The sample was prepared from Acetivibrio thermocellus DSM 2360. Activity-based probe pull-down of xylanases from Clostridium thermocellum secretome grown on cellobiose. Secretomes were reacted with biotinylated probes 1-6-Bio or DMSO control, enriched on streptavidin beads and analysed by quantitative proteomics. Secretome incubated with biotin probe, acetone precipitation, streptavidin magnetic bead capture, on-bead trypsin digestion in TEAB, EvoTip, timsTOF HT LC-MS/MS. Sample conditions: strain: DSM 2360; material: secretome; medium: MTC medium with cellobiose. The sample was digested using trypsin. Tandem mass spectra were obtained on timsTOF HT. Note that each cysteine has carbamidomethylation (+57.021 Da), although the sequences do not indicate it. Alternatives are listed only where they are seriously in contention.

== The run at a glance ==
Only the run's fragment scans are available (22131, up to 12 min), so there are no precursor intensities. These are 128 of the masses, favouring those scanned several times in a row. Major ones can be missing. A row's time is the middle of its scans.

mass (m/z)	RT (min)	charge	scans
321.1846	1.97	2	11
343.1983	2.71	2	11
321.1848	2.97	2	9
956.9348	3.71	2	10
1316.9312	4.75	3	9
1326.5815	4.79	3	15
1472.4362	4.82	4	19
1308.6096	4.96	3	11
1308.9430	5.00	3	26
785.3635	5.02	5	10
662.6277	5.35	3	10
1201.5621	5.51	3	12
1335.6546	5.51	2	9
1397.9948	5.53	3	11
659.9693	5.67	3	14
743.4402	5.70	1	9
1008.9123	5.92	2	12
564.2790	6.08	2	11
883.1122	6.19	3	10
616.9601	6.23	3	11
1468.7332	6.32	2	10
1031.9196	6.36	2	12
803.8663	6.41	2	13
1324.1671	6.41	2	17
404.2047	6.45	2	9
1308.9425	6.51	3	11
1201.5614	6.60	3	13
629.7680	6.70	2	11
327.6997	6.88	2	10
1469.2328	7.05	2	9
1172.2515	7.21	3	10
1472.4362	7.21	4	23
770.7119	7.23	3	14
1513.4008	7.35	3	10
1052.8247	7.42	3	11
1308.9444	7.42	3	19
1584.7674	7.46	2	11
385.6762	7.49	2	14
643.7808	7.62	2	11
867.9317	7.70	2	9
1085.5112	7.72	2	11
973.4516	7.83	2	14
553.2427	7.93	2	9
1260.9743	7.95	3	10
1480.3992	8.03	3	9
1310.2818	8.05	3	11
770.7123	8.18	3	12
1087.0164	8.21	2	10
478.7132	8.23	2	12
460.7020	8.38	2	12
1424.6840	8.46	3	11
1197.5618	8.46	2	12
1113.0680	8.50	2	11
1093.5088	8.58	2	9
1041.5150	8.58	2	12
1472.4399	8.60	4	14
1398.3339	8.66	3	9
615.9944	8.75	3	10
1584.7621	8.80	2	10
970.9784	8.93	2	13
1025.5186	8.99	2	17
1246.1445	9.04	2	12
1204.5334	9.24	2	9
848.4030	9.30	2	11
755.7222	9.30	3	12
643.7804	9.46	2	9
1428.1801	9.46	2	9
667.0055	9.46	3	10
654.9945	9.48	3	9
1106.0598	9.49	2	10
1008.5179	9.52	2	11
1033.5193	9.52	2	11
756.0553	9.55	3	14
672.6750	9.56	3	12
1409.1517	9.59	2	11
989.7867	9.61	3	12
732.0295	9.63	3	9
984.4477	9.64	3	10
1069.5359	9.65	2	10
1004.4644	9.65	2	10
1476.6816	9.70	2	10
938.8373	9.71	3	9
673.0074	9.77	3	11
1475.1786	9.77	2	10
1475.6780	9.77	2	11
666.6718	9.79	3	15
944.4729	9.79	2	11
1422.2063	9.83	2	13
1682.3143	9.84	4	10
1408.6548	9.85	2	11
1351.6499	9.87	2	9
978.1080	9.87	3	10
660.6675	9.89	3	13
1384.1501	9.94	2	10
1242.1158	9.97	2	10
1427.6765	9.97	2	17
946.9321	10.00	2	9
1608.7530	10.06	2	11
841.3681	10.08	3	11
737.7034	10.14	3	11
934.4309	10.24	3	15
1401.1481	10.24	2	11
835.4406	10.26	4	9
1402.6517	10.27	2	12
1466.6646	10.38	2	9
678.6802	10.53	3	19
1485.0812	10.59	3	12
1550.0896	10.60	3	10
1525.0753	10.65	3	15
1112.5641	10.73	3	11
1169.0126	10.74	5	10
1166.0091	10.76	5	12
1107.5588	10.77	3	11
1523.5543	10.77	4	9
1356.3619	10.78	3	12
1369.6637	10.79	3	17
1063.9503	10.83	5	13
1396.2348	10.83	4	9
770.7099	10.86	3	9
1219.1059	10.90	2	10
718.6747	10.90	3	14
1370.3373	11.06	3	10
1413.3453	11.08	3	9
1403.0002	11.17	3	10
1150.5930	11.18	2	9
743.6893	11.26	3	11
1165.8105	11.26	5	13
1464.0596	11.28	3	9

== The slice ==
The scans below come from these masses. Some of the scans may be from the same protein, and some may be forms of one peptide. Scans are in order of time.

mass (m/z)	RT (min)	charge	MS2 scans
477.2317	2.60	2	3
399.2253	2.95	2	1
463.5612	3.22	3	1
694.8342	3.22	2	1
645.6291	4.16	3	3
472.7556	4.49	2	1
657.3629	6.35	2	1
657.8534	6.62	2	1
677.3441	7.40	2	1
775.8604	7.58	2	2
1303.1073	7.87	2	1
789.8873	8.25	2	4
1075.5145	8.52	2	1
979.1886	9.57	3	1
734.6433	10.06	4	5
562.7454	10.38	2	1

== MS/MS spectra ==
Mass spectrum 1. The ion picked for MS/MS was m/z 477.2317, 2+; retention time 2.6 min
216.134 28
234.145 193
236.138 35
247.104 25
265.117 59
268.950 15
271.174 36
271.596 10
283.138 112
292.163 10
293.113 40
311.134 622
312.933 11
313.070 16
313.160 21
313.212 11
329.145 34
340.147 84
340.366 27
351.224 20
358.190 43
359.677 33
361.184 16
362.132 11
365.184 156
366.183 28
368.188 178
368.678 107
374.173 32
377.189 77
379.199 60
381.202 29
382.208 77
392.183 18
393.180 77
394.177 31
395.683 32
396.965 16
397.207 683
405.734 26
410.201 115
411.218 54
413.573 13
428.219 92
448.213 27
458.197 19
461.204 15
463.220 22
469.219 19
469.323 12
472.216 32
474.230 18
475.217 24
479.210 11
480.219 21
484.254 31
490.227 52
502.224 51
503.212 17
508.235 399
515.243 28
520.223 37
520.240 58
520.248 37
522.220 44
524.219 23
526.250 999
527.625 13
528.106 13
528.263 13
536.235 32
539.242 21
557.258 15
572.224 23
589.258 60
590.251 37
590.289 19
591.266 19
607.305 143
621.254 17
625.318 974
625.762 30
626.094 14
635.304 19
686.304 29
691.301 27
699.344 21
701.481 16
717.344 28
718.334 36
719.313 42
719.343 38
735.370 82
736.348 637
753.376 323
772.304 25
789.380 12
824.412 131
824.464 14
Best candidate: EAQVEYSK
Estimated confidence: 0.99
What each peak is:
y2-18	216.13
y2	234.15
int(EY-28)	265.12
int(EY)	293.11
b3-18	311.13
y5(2+)	313.16
b3	329.15
y6-18(2+)	368.19
y6-17(2+)	368.68
int(VEY-18)	374.17
y6(2+)	377.19
y3-18	379.20
int(VEY)	392.18
y3	397.21
b4-18	410.20
int(VEYS)	479.21
y4-18	508.24
int(QVEY)	520.24
y4	526.25
b5-18	539.24
b5	557.26
y5-18	607.31
y5	625.32
y6-18	735.37
y6-17	736.35
y6	753.38
y7	824.41

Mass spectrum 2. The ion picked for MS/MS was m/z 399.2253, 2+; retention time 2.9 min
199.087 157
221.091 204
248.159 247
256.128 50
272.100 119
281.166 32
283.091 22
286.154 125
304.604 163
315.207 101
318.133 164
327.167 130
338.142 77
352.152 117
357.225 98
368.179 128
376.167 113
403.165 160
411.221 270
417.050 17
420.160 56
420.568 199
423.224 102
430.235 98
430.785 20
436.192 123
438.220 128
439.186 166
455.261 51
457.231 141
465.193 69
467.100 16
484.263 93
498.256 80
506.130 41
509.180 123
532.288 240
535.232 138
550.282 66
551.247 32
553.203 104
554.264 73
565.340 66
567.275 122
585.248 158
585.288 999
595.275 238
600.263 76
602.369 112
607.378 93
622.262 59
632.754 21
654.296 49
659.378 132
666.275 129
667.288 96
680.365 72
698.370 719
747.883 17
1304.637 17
Best candidate: VISSYTK
Estimated confidence: 0.99
What each peak is:
y2	248.16
int(SYT)	352.15
y3	411.22
y4	498.26
b5	550.28
y5-18	567.28
y5	585.29
y6-18	680.37
y6	698.37

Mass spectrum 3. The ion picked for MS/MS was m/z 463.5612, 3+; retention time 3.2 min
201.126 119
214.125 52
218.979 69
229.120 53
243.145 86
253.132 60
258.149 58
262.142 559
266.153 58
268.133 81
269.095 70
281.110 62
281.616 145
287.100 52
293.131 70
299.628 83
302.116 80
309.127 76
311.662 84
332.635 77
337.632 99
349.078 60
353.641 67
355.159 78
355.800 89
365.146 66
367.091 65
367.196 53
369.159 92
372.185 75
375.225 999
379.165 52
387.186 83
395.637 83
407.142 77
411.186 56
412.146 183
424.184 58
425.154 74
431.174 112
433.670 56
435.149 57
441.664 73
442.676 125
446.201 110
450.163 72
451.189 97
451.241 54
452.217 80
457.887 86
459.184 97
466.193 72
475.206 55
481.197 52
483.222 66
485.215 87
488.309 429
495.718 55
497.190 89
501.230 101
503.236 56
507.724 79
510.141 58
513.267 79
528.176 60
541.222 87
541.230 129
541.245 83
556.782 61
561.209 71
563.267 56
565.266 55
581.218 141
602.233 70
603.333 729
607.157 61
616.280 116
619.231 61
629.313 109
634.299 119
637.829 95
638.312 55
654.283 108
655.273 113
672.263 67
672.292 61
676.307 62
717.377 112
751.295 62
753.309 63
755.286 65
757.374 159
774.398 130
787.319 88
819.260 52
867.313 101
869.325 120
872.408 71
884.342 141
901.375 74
Best candidate: NKEENGNDLIDK
Estimated confidence: 0.99
What each peak is:
int(DL)	229.12
b2	243.15
y2	262.14
int(GND)	287.10
b5-17(2+)	299.63
b3-17	355.16
b3	372.19
y3	375.23
int(KEE)	387.19
b8-17(2+)	442.68
b8(2+)	451.19
precursor-17(3+)	457.89
b4-18	483.22
y4	488.31
b4	501.23
b9(2+)	507.72
y5	603.33
b6-18	654.28
b6-17	655.27
b6	672.29
y6	717.38
y7-17	757.37
y7	774.40
b8-17	884.34
b8	901.38

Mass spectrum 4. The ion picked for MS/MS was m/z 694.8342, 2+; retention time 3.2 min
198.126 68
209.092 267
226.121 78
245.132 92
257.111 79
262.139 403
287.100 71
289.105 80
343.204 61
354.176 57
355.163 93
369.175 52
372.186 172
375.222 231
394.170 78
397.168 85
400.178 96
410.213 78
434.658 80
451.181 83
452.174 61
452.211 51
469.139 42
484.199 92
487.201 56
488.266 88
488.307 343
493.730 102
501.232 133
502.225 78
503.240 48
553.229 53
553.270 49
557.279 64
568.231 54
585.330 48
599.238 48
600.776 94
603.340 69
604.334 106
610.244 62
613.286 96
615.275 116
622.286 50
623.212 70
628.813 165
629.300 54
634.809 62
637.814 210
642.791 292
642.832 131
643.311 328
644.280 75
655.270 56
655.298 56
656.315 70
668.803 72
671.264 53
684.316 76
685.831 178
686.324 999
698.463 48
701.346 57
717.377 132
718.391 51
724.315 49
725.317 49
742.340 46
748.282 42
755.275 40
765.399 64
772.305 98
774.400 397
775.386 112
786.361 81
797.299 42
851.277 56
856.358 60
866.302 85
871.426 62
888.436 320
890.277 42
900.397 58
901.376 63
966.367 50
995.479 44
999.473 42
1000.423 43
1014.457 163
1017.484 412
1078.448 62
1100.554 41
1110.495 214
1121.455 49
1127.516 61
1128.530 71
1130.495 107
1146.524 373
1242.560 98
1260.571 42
Same neutral mass as scan 3, at another charge and at about the same time. Recurring here: that scan's b8, b8(2+), y2, y3, y4, y5, y6 and y7.
Best candidate: NKEENGNDLIDK
Estimated confidence: 0.99
What each peak is:
b2-17	226.12
y2	262.14
int(GND)	287.10
b3-18	354.18
b3-17	355.16
b3	372.19
y3	375.22
b8(2+)	451.18
b4-17	484.20
y4	488.31
b4	501.23
y5-18	585.33
y5	603.34
b5	615.28
y11-18(2+)	628.81
y11-17(2+)	629.30
y11(2+)	637.81
b6-17	655.27
precursor-18(2+)	685.83
precursor-17(2+)	686.32
y6	717.38
y7	774.40
y8-17	871.43
y8	888.44
b8	901.38
y9-18	999.47
b9	1014.46
y9	1017.48
b10-17	1110.50
b10	1127.52
y10-18	1128.53
y10	1146.52
b11	1242.56

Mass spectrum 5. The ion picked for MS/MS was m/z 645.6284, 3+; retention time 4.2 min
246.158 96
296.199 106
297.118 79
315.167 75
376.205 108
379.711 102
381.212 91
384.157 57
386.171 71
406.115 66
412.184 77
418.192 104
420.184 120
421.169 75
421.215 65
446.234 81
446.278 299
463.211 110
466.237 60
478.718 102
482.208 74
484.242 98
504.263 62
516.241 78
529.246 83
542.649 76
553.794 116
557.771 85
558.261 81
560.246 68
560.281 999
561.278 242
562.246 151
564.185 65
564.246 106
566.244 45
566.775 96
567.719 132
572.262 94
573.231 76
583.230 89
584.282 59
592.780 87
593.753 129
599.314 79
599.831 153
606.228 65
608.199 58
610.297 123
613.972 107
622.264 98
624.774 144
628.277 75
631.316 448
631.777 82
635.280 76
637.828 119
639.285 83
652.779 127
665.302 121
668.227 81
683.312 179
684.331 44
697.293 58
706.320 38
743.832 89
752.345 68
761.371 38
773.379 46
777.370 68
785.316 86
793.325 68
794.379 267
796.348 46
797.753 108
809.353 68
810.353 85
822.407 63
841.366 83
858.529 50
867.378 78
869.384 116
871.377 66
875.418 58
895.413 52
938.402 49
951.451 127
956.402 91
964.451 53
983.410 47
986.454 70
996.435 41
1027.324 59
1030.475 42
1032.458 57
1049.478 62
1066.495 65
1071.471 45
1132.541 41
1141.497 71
Best candidate: NAHSATTWSGQYAGGAEAR
Estimated confidence: 0.40
What each peak is:
y2	246.16
int(GQYA)	420.18
y4	446.23
b5-18	463.21
b9(2+)	478.72
y6	560.28
b11-18(2+)	562.25
b6-18	564.25
y7	631.32
b12(2+)	652.78
b7-18	665.30
b7	683.31
y8	794.38
b8	869.38
b9-18	938.40
b10-17	996.44
y11-17	1049.48
y11	1066.50
b11	1141.50

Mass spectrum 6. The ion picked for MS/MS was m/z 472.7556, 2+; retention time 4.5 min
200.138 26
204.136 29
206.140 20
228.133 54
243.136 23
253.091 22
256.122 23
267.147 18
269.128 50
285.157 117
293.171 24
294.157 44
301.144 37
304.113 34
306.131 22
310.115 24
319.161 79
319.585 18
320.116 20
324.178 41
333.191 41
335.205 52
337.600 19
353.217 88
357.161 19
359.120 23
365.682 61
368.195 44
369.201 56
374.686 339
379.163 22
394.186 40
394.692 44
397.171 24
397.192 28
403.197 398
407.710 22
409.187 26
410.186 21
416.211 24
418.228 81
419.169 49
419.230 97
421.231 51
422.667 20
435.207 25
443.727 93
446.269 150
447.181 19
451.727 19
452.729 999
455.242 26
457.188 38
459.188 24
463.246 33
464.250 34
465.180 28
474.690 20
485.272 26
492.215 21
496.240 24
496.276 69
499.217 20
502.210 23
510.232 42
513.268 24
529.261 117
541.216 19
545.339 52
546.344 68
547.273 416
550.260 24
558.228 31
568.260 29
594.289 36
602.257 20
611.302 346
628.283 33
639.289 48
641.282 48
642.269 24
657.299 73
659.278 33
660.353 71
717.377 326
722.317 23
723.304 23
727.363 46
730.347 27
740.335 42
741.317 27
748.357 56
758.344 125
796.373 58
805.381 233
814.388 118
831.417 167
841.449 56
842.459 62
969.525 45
Best candidate: LNGIEVDGK
Estimated confidence: 0.99
What each peak is:
a2	200.14
y2	204.14
b2	228.13
b3-18	267.15
b3	285.16
y3	319.16
y8(2+)	416.21
y4	418.23
precursor-17(2+)	464.25
y5-18	529.26
y5	547.27
y6	660.35
y7	717.38
y8-17	814.39
y8	831.42

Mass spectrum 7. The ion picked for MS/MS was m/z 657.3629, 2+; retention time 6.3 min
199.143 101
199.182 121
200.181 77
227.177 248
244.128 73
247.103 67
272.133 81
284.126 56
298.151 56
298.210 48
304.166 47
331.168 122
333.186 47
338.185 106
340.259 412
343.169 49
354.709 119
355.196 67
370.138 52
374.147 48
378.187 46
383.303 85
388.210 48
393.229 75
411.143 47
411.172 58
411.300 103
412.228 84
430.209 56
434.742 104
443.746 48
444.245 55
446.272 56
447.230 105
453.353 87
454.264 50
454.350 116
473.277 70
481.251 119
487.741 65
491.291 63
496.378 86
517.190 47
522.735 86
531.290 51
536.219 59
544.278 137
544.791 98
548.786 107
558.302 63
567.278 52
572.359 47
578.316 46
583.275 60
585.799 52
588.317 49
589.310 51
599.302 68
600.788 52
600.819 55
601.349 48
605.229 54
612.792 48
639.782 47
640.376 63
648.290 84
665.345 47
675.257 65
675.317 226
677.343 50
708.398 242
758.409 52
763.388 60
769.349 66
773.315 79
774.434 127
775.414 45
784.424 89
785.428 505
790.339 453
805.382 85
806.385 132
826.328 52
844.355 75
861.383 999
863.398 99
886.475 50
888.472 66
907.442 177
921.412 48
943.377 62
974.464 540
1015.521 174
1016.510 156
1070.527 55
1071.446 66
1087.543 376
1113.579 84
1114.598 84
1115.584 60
Best candidate: IILLADNNNGTR
Estimated confidence: 0.99
What each peak is:
a2	199.18
b2	227.18
int(LLA)	298.21
y3	333.19
b3	340.26
y4-17	430.21
y4	447.23
y9(2+)	487.74
y10(2+)	544.28
y11(2+)	600.82
y6	675.32
y7-17	773.32
y7	790.34
y8-17	844.36
y8	861.38
y9	974.46
y10-17	1070.53
y10	1087.54

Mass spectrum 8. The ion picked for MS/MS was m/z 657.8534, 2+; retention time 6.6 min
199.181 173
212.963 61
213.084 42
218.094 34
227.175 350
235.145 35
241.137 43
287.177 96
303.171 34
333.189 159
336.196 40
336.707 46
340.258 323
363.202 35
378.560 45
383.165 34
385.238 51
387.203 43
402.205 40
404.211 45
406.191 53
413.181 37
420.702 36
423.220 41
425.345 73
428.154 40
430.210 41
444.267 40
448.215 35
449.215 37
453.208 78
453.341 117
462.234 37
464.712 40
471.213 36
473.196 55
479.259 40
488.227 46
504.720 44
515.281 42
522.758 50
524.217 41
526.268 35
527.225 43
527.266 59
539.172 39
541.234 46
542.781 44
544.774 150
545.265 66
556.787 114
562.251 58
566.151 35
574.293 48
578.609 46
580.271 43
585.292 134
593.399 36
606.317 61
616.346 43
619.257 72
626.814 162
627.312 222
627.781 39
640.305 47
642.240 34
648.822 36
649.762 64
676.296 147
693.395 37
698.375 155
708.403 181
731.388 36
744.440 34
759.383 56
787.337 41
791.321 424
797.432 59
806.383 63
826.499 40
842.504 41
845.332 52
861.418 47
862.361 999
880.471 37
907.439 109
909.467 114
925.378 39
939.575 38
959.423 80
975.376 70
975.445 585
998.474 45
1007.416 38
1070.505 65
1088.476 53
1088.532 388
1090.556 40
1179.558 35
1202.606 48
Relative to scan 7, the neutral mass is about 0.98 Da heavier. Recurring here: scan 7's b2, b3 and y3. Moved by the same mass: scan 7's y4 to 448.22, y6 to 676.30, y7 to 791.32, y8 to 862.36, y9 to 975.45.
Best candidate: IILLADNNN(deam)GTR
Estimated confidence: 0.95
What each peak is:
a2	199.18
b2	227.18
y3	333.19
b3	340.26
a4	425.35
y4-18	430.21
y4	448.22
b4	453.34
y9(2+)	488.23
y10(2+)	544.77
y5	562.25
y6	676.30
y7	791.32
y8-17	845.33
y8	862.36
y9	975.45
y10-18	1070.51
y10	1088.53

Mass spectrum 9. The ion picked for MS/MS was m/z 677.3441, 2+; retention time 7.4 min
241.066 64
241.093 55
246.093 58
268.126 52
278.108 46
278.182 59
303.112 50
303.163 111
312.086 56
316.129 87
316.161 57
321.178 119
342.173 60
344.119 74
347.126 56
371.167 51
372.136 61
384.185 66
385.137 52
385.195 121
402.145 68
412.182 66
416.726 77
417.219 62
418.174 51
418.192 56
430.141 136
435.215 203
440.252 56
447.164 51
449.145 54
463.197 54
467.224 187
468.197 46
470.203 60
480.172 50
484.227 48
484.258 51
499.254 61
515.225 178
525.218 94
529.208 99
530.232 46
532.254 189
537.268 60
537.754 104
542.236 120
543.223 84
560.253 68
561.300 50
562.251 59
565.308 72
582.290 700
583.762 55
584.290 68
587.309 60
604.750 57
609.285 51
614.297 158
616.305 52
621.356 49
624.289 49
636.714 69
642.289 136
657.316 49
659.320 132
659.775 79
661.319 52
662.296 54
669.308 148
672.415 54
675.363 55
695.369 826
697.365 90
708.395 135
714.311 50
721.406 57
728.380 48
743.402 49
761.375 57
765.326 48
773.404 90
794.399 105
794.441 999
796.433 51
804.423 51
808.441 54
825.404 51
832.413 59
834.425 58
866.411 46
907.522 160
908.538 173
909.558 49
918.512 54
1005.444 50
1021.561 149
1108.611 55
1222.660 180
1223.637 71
Best candidate: MGGSNLVIFNSSK
Estimated confidence: 0.99
What each peak is:
b3	246.09
y3-18	303.16
y3	321.18
y4-17	418.19
b5-17	430.14
y4	435.22
b5	447.16
a6	532.25
b6-18	542.24
b6-17	543.22
b6	560.25
y5	582.29
b7-17	642.29
b7	659.32
y6	695.37
y7	794.44
y8	907.52
y9	1021.56
y10	1108.61
y12	1222.66

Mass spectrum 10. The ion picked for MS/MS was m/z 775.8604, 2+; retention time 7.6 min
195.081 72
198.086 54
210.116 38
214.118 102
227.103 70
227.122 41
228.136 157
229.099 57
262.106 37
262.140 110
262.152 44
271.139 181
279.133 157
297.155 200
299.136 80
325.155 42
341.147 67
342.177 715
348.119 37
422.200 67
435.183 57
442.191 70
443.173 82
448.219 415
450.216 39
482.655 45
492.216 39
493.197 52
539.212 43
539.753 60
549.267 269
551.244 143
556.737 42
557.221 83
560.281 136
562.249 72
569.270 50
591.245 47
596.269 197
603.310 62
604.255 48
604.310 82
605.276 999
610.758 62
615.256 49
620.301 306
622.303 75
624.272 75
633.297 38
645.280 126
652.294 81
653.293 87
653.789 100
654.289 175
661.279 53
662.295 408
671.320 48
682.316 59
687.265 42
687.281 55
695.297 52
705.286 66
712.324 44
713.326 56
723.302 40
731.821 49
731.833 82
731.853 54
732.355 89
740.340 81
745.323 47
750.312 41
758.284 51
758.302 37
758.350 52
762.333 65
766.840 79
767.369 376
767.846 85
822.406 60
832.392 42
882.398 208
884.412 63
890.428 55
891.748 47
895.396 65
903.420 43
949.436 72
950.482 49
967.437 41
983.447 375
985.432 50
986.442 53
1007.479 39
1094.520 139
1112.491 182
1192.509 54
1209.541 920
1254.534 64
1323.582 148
Best candidate: AGVNPETDFATWDK
Estimated confidence: 0.99
What each peak is:
int(VN)	214.12
int(PE)	227.10
b3	228.14
y2	262.14
int(GVN)	271.14
b4-17	325.16
int(NPE)	341.15
b4	342.18
b5-17	422.20
int(NPET)	442.19
y3	448.22
y4	549.27
b6-17	551.24
y10-18(2+)	596.27
y10(2+)	605.28
y5	620.30
b7-17	652.29
y11-18(2+)	653.29
y11-17(2+)	653.79
int(PETDFA)	661.28
y11(2+)	662.30
y13-17(2+)	731.83
y13(2+)	740.34
y6	767.37
y7	882.40
y8	983.45
b10-17	985.43
b10-17 M+1	986.44
y9	1112.49
y10-17	1192.51
y10	1209.54
y11	1323.58

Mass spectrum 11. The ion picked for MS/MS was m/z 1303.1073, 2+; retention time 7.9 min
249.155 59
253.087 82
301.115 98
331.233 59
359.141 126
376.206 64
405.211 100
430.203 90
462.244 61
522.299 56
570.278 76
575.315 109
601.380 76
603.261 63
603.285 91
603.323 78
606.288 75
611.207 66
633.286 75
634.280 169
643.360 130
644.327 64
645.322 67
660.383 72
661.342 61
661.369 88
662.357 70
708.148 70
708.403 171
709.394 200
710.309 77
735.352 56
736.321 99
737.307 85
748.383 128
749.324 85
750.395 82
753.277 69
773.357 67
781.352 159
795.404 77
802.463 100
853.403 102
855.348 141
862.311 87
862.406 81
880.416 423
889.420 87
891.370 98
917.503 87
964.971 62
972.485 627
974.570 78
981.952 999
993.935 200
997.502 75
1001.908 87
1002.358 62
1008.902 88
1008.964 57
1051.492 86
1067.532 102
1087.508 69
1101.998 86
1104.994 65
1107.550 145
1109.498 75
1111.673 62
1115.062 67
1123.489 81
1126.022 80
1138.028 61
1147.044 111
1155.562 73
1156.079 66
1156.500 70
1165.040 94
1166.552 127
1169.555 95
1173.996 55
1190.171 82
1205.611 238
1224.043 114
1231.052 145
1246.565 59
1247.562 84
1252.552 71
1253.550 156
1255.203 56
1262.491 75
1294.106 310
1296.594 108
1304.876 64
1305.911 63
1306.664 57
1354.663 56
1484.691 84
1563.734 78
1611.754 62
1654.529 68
Best candidate: IYGAGGDFVNEEGTQATFSSENALK
Estimated confidence: 0.99
What each peak is:
a2	249.16
y3	331.23
b4	405.21
a7	606.29
b7	634.28
y6-17	644.33
y6	661.34
y7	748.38
b8	781.35
b9-18	862.41
b9	880.42
y10	1067.53
b11	1123.49
y23-17(2+)	1156.50
y23(2+)	1165.04
y24(2+)	1246.57
b12	1252.55
precursor-18(2+)	1294.11
y15	1611.75

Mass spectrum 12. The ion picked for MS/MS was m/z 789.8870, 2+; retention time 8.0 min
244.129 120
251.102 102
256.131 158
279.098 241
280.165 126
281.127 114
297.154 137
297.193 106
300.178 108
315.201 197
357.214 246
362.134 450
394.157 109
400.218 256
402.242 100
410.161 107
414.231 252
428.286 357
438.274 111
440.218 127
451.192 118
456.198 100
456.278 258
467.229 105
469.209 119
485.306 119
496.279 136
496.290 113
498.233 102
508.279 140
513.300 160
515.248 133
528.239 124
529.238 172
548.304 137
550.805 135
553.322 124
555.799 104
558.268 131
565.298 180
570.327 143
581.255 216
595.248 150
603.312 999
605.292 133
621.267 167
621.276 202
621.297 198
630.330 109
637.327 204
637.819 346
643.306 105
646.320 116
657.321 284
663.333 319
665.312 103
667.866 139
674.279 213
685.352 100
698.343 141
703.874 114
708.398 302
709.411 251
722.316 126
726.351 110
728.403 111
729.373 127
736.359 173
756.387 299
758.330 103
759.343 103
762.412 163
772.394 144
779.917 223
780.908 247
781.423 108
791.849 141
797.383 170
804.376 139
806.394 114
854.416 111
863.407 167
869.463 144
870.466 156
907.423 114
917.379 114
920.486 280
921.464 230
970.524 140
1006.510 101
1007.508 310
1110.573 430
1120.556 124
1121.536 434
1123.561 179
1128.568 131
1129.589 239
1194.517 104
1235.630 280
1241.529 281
Best candidate: unassigned
Part of the spectrum fits: VGSVLNSGTVNNSSIK, charge 2, m/z 788.42; its peaks: b3 244.13, b5 456.28, y5 548.30, b6 570.33, y10 1006.51, y11 1120.56

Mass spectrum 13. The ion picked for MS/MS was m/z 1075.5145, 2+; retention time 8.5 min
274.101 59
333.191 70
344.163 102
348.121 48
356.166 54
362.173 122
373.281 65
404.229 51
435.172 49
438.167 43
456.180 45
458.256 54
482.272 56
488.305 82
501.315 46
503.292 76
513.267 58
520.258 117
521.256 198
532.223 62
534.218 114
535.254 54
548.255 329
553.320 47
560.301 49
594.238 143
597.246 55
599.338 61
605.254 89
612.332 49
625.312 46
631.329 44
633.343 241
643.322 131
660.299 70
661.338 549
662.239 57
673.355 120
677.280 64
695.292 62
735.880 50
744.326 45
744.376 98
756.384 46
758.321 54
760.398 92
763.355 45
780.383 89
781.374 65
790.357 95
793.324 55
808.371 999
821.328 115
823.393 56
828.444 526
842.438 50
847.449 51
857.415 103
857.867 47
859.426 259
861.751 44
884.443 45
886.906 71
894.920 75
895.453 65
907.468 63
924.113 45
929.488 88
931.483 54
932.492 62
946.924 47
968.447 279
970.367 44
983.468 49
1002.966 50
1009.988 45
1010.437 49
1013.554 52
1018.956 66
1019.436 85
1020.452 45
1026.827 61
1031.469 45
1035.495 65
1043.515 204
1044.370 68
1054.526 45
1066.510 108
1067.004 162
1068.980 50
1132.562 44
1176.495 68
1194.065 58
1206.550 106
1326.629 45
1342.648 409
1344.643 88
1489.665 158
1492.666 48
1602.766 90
Best candidate: LTM(ox)WIM(ox)PNSDTPDQDLLK
Estimated confidence: 0.99
What each peak is:
b3-18	344.16
b3	362.17
y3	373.28
int(TM(ox)W)	435.17
y4	488.31
a4	520.26
b4	548.26
int(M(ox)WIM(ox))	594.24
y5-17	599.34
a5	633.34
b5-18	643.32
b5	661.34
b6-64	744.38
b6-18	790.36
b6	808.37
y7	828.44
y15(2+)	894.92
y8	929.49
y16(2+)	968.45
y17-17(2+)	1010.44
y17(2+)	1018.96
precursor-64(2+)	1043.52
precursor-18(2+)	1066.51
precursor-17(2+)	1067.00
y12	1342.65
y13	1489.67
y14	1602.77

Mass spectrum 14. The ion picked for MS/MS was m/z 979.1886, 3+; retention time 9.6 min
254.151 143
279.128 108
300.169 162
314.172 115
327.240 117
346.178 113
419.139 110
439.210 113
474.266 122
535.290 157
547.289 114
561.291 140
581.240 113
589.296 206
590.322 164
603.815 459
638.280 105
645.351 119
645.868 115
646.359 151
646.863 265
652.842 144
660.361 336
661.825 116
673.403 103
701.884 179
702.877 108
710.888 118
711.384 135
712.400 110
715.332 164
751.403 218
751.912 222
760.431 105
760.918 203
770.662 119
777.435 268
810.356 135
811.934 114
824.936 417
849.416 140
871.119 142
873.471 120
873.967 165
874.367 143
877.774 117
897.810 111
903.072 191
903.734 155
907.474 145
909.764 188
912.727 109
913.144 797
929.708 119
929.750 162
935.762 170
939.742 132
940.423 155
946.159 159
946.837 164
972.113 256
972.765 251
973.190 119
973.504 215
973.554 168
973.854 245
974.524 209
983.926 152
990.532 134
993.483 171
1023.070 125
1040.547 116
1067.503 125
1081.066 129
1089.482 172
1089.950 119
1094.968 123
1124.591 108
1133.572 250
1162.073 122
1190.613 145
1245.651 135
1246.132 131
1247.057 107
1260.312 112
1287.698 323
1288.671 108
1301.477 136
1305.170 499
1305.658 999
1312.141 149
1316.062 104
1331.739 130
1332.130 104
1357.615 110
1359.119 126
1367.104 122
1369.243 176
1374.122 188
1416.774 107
Best candidate: VVKPFTDANPHITVEPTVVDWSAALTK
Estimated confidence: 0.90
What each peak is:
int(VVD)	314.17
b3	327.24
int(PFT)	346.18
b10(2+)	535.29
b11(2+)	603.82
b12(2+)	660.36
b13-18(2+)	701.88
b13(2+)	710.89
b13(2+) M+1	711.38
b14-18(2+)	751.40
b14-17(2+)	751.91
b14(2+)	760.43
b15(2+)	824.94
b16(2+)	873.47
b16(2+) M+1	873.97
y25(3+)	913.14
precursor-18(3+)	973.19
y9	990.53
b19(2+)	1023.07
y12	1287.70
y24(2+)	1305.17

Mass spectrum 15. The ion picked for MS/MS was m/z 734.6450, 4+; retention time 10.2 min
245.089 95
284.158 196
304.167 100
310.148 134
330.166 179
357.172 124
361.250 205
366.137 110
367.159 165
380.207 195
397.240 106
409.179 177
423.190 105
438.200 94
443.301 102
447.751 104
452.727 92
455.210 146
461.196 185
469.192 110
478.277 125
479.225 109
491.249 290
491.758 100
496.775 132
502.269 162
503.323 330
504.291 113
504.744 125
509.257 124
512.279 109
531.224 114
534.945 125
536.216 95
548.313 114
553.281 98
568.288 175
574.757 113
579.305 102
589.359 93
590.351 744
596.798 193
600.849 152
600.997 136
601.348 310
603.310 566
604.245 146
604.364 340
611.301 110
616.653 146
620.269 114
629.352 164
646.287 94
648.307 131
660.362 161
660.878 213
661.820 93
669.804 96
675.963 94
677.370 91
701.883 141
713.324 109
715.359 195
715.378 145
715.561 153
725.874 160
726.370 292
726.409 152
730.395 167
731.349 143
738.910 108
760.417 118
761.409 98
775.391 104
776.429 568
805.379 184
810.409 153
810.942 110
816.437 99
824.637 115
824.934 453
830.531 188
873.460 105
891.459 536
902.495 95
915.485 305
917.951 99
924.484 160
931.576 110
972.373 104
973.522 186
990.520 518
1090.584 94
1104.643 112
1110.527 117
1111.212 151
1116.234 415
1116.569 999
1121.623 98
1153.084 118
Same neutral mass as scan 14, at another charge. Recurring here: scan 14's b12(2+), b14(2+), b15(2+), b16(2+) and y9.
Best candidate: VVKPFTDANPHITVEPTVVDWSAALTK
Estimated confidence: 0.90
What each peak is:
int(TVE)	330.17
y3	361.25
y7-17(2+)	380.21
y5	503.32
y6	590.35
int(PFTDAN)	646.29
b12(2+)	660.36
b13-18(2+)	701.88
precursor-17(4+)	730.40
b14(2+)	760.42
y7	776.43
b15-17(2+)	816.44
b15(2+)	824.93
b16(2+)	873.46
y8	891.46
b17-17(2+)	915.49
b18(2+)	973.52
y9	990.52

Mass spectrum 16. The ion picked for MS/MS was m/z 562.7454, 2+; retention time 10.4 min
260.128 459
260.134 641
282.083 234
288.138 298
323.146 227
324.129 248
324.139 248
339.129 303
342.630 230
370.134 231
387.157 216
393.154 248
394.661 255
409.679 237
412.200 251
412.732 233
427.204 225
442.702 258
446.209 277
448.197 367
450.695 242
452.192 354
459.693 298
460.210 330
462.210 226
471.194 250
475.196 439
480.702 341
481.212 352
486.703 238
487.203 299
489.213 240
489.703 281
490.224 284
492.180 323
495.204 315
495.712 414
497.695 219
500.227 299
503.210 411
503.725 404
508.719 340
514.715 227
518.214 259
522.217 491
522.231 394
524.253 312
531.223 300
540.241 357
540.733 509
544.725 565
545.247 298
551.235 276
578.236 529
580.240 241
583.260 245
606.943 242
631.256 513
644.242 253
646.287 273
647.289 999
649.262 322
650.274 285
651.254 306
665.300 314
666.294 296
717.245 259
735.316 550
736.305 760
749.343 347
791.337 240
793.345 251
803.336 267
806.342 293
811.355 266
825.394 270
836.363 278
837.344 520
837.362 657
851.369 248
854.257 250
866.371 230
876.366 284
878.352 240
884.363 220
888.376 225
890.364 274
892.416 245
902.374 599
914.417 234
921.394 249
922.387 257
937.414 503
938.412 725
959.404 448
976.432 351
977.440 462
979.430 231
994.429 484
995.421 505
Best candidate: unidentified

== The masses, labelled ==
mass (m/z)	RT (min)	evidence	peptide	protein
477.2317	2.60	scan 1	EAQVEYSK	Extracellular solute-binding protein family 1 (A3DE73)
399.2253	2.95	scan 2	VISSYTK	Extracellular solute-binding protein family 1 (A3DE73)
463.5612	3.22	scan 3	NKEENGNDLIDK	Extracellular solute-binding protein family 1 (A3DE73)
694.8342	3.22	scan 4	NKEENGNDLIDK	Extracellular solute-binding protein family 1 (A3DE73)
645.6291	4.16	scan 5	NAHSATTWSGQYAGGAEAR (only a guess)	-
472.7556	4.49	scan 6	LNGIEVDGK	Extracellular solute-binding protein family 1 (A3DE73)
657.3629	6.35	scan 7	IILLADNNNGTR	Uncharacterized protein (A3DJ76)
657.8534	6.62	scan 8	IILLADNNN(deam)GTR	Uncharacterized protein (A3DJ76)
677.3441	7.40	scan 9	MGGSNLVIFNSSK	Extracellular solute-binding protein family 1 (A3DE73)
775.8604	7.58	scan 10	AGVNPETDFATWDK	Extracellular solute-binding protein family 1 (A3DE73)
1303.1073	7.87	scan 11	IYGAGGDFVNEEGTQATFSSENALK	Extracellular solute-binding protein family 1 (A3DE73)
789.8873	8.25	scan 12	unlabelled	-
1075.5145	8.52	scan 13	LTM(ox)WIM(ox)PNSDTPDQDLLK	Extracellular solute-binding protein family 1 (A3DE73)
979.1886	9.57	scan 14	VVKPFTDANPHITVEPTVVDWSAALTK	Extracellular solute-binding protein family 1 (A3DE73)
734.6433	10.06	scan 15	VVKPFTDANPHITVEPTVVDWSAALTK	Extracellular solute-binding protein family 1 (A3DE73)
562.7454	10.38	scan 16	unlabelled	-

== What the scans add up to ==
- Scans 1, 2, 3, 4, 6, 9, 10, 11, 13, 14 and 15: 9 peptides of Extracellular solute-binding protein family 1 (Cthe_1020, A3DE73). These scans cover residues 52-96, 177-190, 198-206, 229-253, 297-315, 332-344 and 360-367 of its 459 residues.